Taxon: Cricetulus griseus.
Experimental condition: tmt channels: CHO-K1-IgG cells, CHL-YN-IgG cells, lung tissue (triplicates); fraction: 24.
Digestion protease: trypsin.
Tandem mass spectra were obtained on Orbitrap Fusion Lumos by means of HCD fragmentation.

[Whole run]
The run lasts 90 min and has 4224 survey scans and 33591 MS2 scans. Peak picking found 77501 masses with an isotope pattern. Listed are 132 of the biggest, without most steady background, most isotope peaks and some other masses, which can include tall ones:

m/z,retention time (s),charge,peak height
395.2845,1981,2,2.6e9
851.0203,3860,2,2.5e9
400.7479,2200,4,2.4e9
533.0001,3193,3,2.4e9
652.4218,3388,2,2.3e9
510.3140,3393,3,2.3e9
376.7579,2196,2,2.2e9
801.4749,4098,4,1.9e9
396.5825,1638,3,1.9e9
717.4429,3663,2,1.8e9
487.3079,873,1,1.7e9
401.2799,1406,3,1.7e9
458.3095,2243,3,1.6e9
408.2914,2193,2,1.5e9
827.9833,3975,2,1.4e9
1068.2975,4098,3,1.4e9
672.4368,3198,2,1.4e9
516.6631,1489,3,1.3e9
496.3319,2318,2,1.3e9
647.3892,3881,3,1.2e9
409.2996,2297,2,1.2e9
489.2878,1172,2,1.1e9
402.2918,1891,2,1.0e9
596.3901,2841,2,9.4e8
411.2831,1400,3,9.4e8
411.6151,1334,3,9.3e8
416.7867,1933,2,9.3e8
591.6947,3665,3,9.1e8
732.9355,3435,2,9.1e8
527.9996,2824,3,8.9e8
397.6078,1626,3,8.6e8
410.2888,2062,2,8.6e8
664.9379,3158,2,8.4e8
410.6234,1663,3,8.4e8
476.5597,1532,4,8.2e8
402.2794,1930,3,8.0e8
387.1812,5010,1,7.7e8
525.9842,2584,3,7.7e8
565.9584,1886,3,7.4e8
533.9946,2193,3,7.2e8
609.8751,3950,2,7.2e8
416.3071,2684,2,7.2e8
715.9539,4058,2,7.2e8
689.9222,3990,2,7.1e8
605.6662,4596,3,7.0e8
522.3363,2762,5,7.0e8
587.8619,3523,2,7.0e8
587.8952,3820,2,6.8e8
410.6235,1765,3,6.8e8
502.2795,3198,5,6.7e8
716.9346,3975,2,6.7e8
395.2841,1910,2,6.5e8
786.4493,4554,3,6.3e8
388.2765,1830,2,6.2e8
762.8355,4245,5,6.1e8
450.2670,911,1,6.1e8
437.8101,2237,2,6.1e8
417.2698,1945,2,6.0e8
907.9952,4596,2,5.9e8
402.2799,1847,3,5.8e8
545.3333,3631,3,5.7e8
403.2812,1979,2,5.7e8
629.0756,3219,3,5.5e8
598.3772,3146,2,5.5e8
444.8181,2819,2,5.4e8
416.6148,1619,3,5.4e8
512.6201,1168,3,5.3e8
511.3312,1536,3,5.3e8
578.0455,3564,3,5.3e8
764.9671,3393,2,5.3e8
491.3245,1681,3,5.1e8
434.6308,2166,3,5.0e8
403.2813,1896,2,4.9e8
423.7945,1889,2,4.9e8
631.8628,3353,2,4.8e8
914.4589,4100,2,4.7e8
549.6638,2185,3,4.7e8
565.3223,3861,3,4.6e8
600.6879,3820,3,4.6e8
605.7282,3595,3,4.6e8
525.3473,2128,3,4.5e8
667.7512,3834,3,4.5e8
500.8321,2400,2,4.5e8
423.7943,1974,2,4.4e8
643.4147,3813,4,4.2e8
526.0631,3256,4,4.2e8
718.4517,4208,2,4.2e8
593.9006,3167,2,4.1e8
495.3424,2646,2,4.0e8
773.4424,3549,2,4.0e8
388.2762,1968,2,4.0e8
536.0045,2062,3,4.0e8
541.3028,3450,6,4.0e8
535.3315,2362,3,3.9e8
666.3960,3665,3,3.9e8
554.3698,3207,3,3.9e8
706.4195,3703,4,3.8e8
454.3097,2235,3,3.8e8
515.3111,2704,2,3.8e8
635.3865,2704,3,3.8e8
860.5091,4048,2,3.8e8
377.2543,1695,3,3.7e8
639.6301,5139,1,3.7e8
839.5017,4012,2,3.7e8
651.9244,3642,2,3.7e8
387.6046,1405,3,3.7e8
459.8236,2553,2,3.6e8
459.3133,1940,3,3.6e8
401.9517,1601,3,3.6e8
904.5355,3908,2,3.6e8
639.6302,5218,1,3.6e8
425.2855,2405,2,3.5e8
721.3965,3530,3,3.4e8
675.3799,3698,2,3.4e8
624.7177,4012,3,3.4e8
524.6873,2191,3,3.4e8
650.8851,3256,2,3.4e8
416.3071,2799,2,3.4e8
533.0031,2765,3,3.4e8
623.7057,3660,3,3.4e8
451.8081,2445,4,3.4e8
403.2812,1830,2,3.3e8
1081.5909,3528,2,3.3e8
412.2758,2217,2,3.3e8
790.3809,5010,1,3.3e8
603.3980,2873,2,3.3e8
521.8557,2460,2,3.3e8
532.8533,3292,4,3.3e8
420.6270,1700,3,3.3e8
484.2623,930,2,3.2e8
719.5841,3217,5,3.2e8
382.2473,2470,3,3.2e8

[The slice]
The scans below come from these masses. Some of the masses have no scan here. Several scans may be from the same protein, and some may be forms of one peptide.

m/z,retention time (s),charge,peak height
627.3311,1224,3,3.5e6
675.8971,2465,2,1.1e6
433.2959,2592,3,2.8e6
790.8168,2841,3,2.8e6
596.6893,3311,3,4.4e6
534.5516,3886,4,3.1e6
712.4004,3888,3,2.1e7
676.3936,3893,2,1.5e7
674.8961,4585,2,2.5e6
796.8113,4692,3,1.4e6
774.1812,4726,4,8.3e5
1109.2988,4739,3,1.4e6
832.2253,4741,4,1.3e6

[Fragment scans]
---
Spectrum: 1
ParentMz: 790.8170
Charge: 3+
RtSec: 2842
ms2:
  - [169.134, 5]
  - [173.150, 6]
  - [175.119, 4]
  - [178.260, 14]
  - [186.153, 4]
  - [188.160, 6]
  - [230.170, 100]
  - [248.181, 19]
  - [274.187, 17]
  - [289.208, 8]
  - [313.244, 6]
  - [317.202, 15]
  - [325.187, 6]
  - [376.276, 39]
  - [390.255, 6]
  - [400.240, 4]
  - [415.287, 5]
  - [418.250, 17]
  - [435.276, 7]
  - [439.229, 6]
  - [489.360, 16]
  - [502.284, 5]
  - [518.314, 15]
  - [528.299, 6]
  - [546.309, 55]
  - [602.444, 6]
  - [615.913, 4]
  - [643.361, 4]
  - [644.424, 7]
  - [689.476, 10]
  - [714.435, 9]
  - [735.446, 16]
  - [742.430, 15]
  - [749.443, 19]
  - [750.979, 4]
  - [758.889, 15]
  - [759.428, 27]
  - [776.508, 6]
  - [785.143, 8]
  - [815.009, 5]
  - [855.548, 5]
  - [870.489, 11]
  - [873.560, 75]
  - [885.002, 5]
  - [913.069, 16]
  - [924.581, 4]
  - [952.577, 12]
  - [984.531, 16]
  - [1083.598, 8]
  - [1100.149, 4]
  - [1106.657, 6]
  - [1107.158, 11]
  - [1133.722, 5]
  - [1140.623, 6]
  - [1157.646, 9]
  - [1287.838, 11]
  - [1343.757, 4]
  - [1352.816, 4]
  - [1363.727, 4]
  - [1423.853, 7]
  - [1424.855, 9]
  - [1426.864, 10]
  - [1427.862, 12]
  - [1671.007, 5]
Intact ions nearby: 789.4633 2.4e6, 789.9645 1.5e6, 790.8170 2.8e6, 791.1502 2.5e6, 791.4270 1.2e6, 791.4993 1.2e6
Fragment ions: whole tag (230.170) | y6 (873.560) | b3 (546.309) | y1 (376.276) | b10++ (749.443) | b2 (418.250) | y2 (489.360) | y13++ (913.069) | b7 (984.531) | b5 (742.430) | a3 (518.314) | b1 (317.202) | b6 (870.489) | y8 (1287.838) | y4 (689.476) | a5 (714.435) | b8 (1083.598) | a1 (289.208) | precursor-NH3+++ (785.143) | y8++ (644.424) | b9 (1140.623) | y5 (776.508) | internal PVQN (439.229) | y3 (602.444) | a2 (390.255) | b3-H2O (528.299) | internal QPV (325.187) | y11++ (815.009) | internal GK(tmt) (415.287) | b13++ (885.002) | y6-H2O (855.548) | b4 (643.361) | b2-H2O (400.240) | y10++ (750.979) | y7++ (615.913)
Putative IDs:
* (tmt)-STQPVQNVGK(tmt)PSSIIK(tmt) - 99%

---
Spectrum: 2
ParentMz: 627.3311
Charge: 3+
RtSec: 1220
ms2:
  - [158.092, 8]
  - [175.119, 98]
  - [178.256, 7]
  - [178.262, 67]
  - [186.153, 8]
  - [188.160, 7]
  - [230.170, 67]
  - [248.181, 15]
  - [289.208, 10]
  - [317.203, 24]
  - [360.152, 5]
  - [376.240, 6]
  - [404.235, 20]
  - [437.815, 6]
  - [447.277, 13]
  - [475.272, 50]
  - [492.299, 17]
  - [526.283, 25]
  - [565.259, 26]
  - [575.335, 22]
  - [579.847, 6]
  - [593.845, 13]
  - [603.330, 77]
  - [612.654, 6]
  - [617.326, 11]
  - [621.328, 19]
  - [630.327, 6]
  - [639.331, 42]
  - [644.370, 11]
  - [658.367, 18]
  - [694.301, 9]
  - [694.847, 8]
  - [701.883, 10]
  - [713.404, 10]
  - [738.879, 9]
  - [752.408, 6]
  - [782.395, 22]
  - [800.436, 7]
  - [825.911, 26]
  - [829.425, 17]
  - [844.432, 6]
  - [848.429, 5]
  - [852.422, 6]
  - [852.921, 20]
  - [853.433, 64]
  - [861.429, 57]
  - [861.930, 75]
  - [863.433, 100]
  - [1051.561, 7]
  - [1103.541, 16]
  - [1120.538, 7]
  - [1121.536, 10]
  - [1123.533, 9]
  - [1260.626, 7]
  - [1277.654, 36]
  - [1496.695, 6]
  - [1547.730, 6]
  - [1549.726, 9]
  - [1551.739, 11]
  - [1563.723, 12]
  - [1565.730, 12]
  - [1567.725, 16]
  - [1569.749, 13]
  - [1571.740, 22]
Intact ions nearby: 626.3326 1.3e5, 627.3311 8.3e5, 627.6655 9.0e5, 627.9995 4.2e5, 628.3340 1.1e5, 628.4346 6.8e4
Fragment ions: y1 (175.119) | b4 (603.330) | whole tag (230.170) | b12++ (853.433) | b3 (475.272) | y9++ (639.331) | y9 (1277.654) | y5 (565.259) | y7++ (526.283) | b1 (317.203) | a4 (575.335) | y12++ (782.395) | b2 (404.235) | precursor-H2O+++ (621.328) | b8++ (658.367) | b6 (829.425) | b7++ (593.845) | a3 (447.277) | a1 (289.208) | b9++ (701.883) | internal PEK(tmt)E (713.404) | y6 (694.301) | y11++ (738.879) | y1-NH3 (158.092) | y10-NH3++ (694.847) | y9-NH3 (1260.626) | y7 (1051.561) | internal PEK(tmt)ES (800.436) | y9-H2O++ (630.327) | b12-H2O++ (844.432) | b10++ (752.408) | a2 (376.240) | y3-NH3 (360.152)
Putative IDs:
* (tmt)-SSAQPEK(tmt)ESTSDR - 99%

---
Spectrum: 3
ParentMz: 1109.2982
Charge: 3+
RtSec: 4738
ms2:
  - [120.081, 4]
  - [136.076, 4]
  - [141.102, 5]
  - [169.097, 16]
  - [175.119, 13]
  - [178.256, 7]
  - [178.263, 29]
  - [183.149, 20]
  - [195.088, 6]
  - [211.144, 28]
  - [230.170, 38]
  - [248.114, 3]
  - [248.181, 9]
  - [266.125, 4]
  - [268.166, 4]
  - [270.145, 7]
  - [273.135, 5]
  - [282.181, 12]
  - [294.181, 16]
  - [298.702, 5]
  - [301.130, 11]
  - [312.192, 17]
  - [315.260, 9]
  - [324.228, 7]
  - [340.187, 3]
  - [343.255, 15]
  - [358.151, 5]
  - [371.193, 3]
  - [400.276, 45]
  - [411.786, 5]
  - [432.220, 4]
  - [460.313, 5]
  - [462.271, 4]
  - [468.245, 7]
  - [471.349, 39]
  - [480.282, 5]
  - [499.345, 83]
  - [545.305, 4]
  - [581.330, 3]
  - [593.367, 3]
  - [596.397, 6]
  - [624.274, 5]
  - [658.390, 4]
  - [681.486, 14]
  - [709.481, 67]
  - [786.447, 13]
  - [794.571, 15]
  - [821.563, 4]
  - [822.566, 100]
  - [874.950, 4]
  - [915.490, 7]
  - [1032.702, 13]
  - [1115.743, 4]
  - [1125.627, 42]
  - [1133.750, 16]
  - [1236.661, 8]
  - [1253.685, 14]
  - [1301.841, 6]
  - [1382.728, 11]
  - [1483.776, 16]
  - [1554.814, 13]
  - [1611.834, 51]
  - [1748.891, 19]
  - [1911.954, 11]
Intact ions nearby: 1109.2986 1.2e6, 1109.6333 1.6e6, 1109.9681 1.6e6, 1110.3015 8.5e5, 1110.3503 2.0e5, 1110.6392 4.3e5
Fragment ions: b6 (822.566) | b3 (499.345) | b5 (709.481) | y14 (1611.834) | b2 (400.276) | y9 (1125.627) | a3 (471.349) | whole tag (230.170) | internal PL (211.144) | internal PL-CO (183.149) | y15 (1748.891) | internal PLT (312.192) | internal PA (169.097) | internal PLT-H2O (294.181) | y12 (1483.776) | b9 (1133.750) | b1 (343.255) | a6 (794.571) | a5 (681.486) | y10 (1253.685) | y6 (786.447) | b8 (1032.702) | y13 (1554.814) | y1 (175.119) | internal PAI (282.181) | y11 (1382.728) | internal YH (301.130) | y16 (1911.954) | a1 (315.260) | y10-NH3 (1236.661) | y7 (915.490) | internal PLL (324.228) | internal EQPI (468.245) | internal TPA (270.145) | b4 (596.397) | internal HG (195.088) | b11 (1301.841) | internal PLTPA (480.282) | internal YHG (358.151) | internal YH-CO (273.135) | internal PA-CO (141.102) | Y immonium (136.076) | y3 (432.220) | y4 (545.305) | b9-H2O (1115.743) | y15++ (874.950) | y5 (658.390) | internal HGA (266.125) | internal PIEQL (581.330) | internal PLTPAI (593.367) | internal IEQ (371.193) | internal PIE (340.187)
Putative IDs:
* (tmt)-LGVPLLPLTPAIYHGATEQPIEQLLQER - 99%

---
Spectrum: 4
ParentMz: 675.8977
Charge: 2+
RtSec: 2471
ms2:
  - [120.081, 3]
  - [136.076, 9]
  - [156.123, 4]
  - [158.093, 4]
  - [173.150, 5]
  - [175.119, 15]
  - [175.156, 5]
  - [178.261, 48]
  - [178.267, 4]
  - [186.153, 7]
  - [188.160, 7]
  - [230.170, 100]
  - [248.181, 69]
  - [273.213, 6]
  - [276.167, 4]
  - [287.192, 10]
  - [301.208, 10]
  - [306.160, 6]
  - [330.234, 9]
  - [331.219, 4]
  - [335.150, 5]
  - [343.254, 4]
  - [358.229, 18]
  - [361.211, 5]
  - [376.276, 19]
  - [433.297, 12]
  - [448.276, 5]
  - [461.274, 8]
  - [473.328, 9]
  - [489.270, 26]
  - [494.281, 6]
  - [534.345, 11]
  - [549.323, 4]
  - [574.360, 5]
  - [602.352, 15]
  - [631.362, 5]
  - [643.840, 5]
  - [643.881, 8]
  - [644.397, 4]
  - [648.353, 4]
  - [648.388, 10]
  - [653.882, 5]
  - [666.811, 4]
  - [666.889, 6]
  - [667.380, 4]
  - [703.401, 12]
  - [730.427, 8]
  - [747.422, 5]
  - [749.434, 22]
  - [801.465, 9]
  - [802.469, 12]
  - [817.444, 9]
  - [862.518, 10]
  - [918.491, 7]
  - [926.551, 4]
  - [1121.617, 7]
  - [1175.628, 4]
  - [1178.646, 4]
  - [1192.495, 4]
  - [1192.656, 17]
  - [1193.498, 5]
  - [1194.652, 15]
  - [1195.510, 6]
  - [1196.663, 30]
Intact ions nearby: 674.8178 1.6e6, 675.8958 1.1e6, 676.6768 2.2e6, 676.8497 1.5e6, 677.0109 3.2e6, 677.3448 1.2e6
Fragment ions: whole tag (230.170) | b3 (489.270) | y5 (749.434) | y1 (376.276) | b2 (358.229) | b4 (602.352) | b5 (703.401) | y2 (433.297) | y3 (534.345) | b1 (287.192) | y6 (862.518) | y4 (648.388) | a2 (330.234) | b6 (817.444) | a3 (461.274) | b7 (918.491) | precursor-H2O++ (666.889) | a4 (574.360) | y4-NH3 (631.362) | precursor-NH3++ (667.380)
Putative IDs:
* (tmt)-GAMLTNTGK(tmt) - 99%

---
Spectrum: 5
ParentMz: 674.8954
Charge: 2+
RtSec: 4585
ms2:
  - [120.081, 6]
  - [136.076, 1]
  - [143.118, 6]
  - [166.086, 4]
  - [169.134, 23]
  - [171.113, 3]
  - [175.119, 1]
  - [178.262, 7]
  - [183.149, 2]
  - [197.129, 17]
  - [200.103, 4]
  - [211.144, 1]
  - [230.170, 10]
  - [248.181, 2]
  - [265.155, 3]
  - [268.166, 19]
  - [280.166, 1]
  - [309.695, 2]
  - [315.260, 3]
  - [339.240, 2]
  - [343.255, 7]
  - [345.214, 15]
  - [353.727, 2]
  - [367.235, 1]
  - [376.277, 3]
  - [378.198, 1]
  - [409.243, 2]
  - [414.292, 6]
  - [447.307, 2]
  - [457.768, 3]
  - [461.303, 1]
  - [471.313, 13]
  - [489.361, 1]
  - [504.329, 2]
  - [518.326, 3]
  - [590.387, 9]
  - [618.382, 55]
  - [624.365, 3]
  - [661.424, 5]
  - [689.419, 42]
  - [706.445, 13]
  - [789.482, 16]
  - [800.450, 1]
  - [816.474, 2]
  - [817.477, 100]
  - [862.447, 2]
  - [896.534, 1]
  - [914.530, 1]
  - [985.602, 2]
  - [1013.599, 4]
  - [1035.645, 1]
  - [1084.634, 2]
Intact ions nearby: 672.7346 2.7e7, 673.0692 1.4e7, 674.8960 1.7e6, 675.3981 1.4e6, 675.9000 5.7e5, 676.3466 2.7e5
Fragment ions: b6 (817.477) | b4 (618.382) | b5 (689.419) | internal PV-CO (169.134) | internal PVA (268.166) | internal PV (197.129) | a6 (789.482) | b3 (471.313) | whole tag (230.170) | a4 (590.387) | b1 (343.255) | b2 (414.292) | F immonium (120.081) | internal VA-CO (143.118) | a5 (661.424) | internal AQ (200.103) | b8 (1013.599) | y1 (166.086) | internal VA (171.113) | a1 (315.260) | y2 (265.155) | a8 (985.602) | b9 (1084.634) | internal PVAV (367.235) | b6-NH3 (800.450) | b7 (914.530)
Putative IDs:
* (tmt)-LAGFAQPVAVF - 99%

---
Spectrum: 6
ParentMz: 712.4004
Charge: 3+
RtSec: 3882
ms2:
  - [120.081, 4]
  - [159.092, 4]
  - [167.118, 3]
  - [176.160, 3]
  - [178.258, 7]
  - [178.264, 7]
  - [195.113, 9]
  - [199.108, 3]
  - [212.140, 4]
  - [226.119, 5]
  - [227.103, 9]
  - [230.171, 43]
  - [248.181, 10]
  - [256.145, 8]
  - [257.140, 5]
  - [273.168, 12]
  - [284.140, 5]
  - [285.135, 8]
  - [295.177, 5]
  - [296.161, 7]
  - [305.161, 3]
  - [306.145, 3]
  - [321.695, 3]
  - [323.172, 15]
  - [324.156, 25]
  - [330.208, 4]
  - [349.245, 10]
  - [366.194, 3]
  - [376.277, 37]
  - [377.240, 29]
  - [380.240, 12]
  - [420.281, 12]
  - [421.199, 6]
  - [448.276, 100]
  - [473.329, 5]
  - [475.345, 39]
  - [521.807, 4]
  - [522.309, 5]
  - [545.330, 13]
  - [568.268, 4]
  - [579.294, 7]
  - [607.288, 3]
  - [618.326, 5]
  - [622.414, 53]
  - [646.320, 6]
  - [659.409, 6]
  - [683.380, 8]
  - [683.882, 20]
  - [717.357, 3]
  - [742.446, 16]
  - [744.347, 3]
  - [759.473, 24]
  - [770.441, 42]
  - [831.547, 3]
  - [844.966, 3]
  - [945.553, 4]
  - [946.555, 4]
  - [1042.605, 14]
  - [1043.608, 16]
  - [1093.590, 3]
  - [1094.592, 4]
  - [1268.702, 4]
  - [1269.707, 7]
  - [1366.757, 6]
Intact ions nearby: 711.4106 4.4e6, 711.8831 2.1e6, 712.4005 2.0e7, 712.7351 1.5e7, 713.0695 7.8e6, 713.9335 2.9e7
Fragment ions: b2 (448.276) | y3 (622.414) | whole tag (230.171) | b5 (770.441) | y2 (475.345) | y1 (376.277) | b1 (377.240) | internal PPE (324.156) | y4 (759.473) | y4-NH3 (742.446) | y6 isotope (1043.608) | internal PPQ (323.172) | y6 (1042.605) | b3 (545.330) | y4++ (380.240) | a2 (420.281) | a1 (349.245) | internal PP (195.113) | internal PE (227.103) | internal HF (285.135) | y9++ (683.380) | internal PW-CO (256.145) | internal PPQPPE (646.320) | internal PWH (421.199) | internal HF-CO (257.140) | internal PW (284.140) | internal PQ (226.119) | b8 isotope (1094.592) | y5 isotope (946.555) | y5 (945.553) | y6++ (521.807) | W immonium (159.092) | internal PWHF (568.268) | F immonium (120.081) | y8 (1268.702) | b8 (1093.590) | internal PE-CO (199.108) | internal PPE-H2O (306.145) | internal PP-CO (167.118) | internal PPEPW (607.288) | internal PPEPWH (744.347)
Putative IDs:
* (tmt)-FAPPQPPEPWHFVK(tmt) - 99%

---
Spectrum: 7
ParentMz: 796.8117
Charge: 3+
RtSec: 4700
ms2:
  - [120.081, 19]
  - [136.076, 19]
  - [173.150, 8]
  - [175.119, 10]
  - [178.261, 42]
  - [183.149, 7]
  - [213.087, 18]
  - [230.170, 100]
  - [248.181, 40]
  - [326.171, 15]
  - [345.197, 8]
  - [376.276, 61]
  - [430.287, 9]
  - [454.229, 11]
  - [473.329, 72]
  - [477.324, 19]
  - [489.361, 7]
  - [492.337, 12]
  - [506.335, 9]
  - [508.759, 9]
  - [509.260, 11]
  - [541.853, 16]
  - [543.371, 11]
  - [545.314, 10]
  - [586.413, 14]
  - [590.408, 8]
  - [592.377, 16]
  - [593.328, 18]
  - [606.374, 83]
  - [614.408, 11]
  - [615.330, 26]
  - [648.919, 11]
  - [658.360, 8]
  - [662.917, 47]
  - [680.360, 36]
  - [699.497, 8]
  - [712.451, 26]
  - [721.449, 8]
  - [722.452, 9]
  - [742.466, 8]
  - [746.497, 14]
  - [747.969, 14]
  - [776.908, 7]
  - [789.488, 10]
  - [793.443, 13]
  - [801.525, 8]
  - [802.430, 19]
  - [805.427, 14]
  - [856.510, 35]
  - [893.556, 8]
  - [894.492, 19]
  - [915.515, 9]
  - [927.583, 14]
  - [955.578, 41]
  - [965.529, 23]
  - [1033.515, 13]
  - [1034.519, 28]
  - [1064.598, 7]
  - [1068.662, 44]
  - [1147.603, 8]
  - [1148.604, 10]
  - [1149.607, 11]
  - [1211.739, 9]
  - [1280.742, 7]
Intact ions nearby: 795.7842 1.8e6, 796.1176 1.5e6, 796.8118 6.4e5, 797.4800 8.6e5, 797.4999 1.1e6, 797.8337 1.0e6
Fragment ions: whole tag (230.170) | b7++ (606.374) | y1 (376.276) | b8++ (662.917) | y4 (680.360) | b9++ (712.451) | y7 (965.529) | y6 (894.492) | y3 (593.328) | b6++ (541.853) | b10++ (747.969) | y5 (793.443) | b11-H2O++ (789.488) | b7 (1211.739) | b5++ (506.335) | b1 (345.197) | b3 (801.525) | y8 (1064.598)
Putative IDs:
* (tmt)-DVK(tmt)PIAELVATLSGC(cam)K(tmt) - 99%
Looks chimeric with: (tmt)-QEGAPYTGILYAGIMLTK(tmt) [z=3] - y2 (477.324) | y3 (590.408) | b4 (615.330) | y4 (721.449) | b8 (1033.515)

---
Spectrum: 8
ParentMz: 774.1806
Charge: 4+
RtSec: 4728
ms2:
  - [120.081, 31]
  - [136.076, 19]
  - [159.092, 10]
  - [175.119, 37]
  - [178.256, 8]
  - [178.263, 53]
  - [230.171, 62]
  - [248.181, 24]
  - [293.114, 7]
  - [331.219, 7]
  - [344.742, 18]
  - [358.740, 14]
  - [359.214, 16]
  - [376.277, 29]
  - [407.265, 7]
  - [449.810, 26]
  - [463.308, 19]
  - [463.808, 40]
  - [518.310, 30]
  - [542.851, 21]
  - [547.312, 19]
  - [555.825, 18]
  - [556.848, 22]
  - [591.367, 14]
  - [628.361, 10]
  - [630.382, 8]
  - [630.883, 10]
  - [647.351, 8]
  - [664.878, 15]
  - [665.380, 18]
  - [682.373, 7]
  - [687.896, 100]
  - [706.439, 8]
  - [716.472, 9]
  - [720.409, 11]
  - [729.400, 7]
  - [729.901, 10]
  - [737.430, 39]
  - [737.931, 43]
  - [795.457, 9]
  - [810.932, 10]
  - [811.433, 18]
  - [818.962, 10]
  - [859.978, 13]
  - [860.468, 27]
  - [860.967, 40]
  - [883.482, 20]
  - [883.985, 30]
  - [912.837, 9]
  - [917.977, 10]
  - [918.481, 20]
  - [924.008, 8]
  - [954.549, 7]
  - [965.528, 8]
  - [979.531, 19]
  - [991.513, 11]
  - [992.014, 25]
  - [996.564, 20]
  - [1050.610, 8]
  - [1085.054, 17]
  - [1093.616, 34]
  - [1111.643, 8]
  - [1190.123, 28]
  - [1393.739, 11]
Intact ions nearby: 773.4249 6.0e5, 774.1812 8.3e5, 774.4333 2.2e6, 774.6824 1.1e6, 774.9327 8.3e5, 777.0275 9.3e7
Fragment ions: b7++ (687.896) | whole tag (230.171) | b8++ isotope (737.931) | b4++ (463.808) | y14++ isotope (860.967) | b8++ (737.430) | y1 (175.119) | y9-NH3 (1093.616) | F immonium (120.081) | b10++ isotope (883.985) | y4 (518.310) | y14++ (860.468) | y16++ isotope (992.014) | b5++ (556.848) | y8-NH3 (996.564) | y15++ isotope (918.481) | b10++ (883.482) | y9-NH3++ (547.312) | Y immonium (136.076) | y9++ (555.825) | y11++ isotope (665.380) | y13++ isotope (811.433) | b1 (359.214) | y11++ (664.878) | b2++ (358.740) | y16++ (991.513) | b9++ (818.962) | b6++ isotope (630.883) | W immonium (159.092) | y12++ isotope (729.901) | y13++ (810.932) | y15++ (917.977) | b2 (716.472) | b6++ (630.382) | y5 (647.351) | internal YE (293.114) | y12++ (729.400) | a1 (331.219) | b3++ (407.265)
Putative IDs:
* (tmt)-EK(tmt)PLWFDVYEAFPPLREPVFR - 99%

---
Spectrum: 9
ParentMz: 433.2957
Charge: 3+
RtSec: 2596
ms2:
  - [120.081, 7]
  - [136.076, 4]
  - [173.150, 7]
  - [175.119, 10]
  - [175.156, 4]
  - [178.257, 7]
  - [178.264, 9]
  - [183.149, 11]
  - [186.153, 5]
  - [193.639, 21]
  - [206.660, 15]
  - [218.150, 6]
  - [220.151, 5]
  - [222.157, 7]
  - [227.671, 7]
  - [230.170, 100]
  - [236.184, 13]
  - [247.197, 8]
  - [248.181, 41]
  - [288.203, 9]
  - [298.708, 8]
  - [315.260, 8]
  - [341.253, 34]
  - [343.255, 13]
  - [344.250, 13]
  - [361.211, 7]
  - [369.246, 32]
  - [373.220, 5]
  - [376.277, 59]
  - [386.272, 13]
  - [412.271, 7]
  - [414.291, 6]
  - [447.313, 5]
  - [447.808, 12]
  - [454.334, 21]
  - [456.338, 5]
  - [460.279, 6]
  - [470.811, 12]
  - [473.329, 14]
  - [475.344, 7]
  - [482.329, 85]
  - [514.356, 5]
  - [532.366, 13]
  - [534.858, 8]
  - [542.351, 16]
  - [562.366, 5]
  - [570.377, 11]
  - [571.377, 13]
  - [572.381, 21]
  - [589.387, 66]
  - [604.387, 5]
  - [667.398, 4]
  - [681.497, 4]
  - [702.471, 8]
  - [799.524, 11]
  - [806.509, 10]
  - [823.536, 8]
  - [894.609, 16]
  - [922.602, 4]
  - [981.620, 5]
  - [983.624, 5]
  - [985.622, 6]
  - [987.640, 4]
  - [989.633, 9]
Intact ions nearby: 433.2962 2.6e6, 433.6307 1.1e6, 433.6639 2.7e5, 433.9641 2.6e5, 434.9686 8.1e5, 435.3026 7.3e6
Fragment ions: whole tag (230.170) | b2-NH3 (482.329) | y4 (589.387) | y1 (376.277) | b1++ (193.639) | a7 (894.609) | y4-H2O (571.377) | b1 (386.272) | y3 (532.366) | y6 (799.524) | b6-NH3 (806.509) | y5 (702.471) | b3++ (298.708) | b6 (823.536) | b6++ (412.271) | y2 (475.344) | y3-H2O (514.356) | b7 (922.602)
Putative IDs:
* (tmt)-RIPIGGVK(tmt) - 99%

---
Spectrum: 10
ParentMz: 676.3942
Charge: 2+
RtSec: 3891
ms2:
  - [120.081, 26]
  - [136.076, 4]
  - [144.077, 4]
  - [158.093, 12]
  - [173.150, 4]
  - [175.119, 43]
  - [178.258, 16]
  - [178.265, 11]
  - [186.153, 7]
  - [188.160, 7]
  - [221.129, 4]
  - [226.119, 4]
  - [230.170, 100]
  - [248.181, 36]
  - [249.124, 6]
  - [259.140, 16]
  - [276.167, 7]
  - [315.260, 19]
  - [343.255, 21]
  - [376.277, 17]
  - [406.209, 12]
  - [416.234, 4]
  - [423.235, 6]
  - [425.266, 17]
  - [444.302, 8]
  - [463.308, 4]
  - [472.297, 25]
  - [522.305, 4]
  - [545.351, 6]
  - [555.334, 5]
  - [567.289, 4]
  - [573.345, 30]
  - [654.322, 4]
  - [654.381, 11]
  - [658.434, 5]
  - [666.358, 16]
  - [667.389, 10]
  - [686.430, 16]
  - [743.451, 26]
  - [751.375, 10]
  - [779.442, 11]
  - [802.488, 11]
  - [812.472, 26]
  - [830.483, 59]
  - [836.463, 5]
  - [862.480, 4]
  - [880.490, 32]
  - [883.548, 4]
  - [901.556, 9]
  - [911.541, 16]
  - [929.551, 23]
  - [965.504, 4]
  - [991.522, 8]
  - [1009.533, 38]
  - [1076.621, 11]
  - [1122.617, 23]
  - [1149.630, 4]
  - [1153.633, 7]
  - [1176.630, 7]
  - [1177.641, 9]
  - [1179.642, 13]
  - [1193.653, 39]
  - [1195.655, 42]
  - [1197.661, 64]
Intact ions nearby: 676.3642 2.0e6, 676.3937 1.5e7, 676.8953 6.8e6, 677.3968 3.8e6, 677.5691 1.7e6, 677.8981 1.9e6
Fragment ions: whole tag (230.170) | b6 (830.483) | y1 (175.119) | y9 (1009.533) | y8 (880.490) | b3 (573.345) | b5 (743.451) | F immonium (120.081) | b6-H2O (812.472) | b2 (472.297) | b7 (929.551) | b1 (343.255) | a1 (315.260) | y2-NH3 (259.140) | b7-H2O (911.541) | y6 (666.358) | b4 (686.430) | y1-NH3 (158.093) | y3-NH3 (406.209) | y7 (779.442) | b8 (1076.621) | a6 (802.488) | precursor-H2O++ (667.389) | a7 (901.556) | a2 (444.302) | y9-H2O (991.522) | y2 (276.167) | internal FT (249.124) | y3 (423.235) | a3 (545.351) | b3-H2O (555.334) | a4 (658.434) | y8-H2O (862.480) | internal FT-CO (221.129) | y4 (522.305)
Putative IDs:
* (tmt)-LETIGSVFTR - 99%

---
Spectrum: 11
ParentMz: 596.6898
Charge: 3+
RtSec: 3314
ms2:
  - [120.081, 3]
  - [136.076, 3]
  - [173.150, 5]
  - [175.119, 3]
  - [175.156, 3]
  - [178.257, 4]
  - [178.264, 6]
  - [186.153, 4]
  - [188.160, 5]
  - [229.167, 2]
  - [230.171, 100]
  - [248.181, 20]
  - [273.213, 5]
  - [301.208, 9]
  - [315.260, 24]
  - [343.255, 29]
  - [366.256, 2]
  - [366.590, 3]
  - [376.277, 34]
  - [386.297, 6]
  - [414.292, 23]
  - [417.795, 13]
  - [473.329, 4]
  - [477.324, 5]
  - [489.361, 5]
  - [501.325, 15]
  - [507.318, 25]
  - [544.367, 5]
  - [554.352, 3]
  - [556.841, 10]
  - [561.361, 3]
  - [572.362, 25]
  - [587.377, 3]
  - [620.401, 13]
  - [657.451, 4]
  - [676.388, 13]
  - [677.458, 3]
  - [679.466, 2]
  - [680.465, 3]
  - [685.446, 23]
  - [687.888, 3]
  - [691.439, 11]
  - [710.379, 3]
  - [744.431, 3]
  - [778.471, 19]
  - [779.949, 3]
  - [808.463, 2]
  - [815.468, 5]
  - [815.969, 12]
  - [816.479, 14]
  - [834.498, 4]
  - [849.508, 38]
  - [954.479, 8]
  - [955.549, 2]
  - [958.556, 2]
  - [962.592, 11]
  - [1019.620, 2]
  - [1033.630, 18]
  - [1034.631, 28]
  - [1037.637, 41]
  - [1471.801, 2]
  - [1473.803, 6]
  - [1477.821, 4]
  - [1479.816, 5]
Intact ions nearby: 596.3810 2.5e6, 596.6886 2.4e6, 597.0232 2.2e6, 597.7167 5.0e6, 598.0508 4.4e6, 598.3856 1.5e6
Fragment ions: whole tag (230.171) | y1 (376.277) | b2 (414.292) | y3++ (417.795) | b4 (676.388) | y5++ (556.841) | b1 (301.208) | b6 (954.479) | a2 (386.297) | y2 (477.324) | a1 (273.213) | y8++ (744.431) | b3 (561.361) | y7++ (687.888) | F immonium (120.081) | Y immonium (136.076)
Putative IDs:
* (tmt)-ALFDYDK(tmt)TK(tmt) - 99%
Looks chimeric with: (tmt)-IASAIMK(tmt) [z=2] - b3 (501.325) | y2 (507.318) | b4 (572.362) | y3 (620.401) | b5 (685.446) | y4 (691.439) | y5 (778.471) | y6 (849.508)

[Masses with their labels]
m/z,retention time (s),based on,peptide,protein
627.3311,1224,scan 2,(tmt)-SSAQPEK(tmt)ESTSDR,Rbbp6
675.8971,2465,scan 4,(tmt)-GAMLTNTGK(tmt),Rbbp6
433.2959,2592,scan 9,(tmt)-RIPIGGVK(tmt),Rbbp6
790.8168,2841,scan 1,(tmt)-STQPVQNVGK(tmt)PSSIIK(tmt),Rbbp6
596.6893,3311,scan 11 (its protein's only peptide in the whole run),(tmt)-ALFDYDK(tmt)TK(tmt),Melanotransferrin (G3GSJ8) (rests on one peptide)
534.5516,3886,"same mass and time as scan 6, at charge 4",(tmt)-FAPPQPPEPWHFVK(tmt),Carboxylic ester hydrolase (A0A8C2N894)
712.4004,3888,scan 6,(tmt)-FAPPQPPEPWHFVK(tmt),Carboxylic ester hydrolase (A0A8C2N894)
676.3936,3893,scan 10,(tmt)-LETIGSVFTR,Mrps23
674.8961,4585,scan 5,(tmt)-LAGFAQPVAVF,Carboxylic ester hydrolase (A0A8C2N894)
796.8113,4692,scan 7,(tmt)-DVK(tmt)PIAELVATLSGC(cam)K(tmt),Carboxylic ester hydrolase (A0A8C2N894)
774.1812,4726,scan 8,(tmt)-EK(tmt)PLWFDVYEAFPPLREPVFR,Mrps23
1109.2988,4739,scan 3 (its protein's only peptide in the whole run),(tmt)-LGVPLLPLTPAIYHGATEQPIEQLLQER,"Malonate--CoA ligase ACSF3, mitochondrial (A0A061I8S8) (rests on one peptide)"
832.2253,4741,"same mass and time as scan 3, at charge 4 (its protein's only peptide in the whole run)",(tmt)-LGVPLLPLTPAIYHGATEQPIEQLLQER,"Malonate--CoA ligase ACSF3, mitochondrial (A0A061I8S8) (rests on one peptide)"

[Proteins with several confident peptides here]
- Scans 1, 2, 4 and 9: 4 peptides of E3 ubiquitin-protein ligase RBBP6 (Rbbp6, A0A9J7FVJ3). These scans cover residues 74-81, 209-217, 1335-1350 and 1421-1433 of its 1790 residues.
- Scans 5, 6 and 7: 3 peptides of Carboxylic ester hydrolase (LOC100765753, A0A8C2N894). These scans cover residues 40-50, 65-78 and 259-274 of its 565 residues.
- Scans 8 and 10: 2 peptides of Small ribosomal subunit protein mS23 (Mrps23, G3H1E0). These scans cover residues 6-15 and 27-47 of its 182 residues.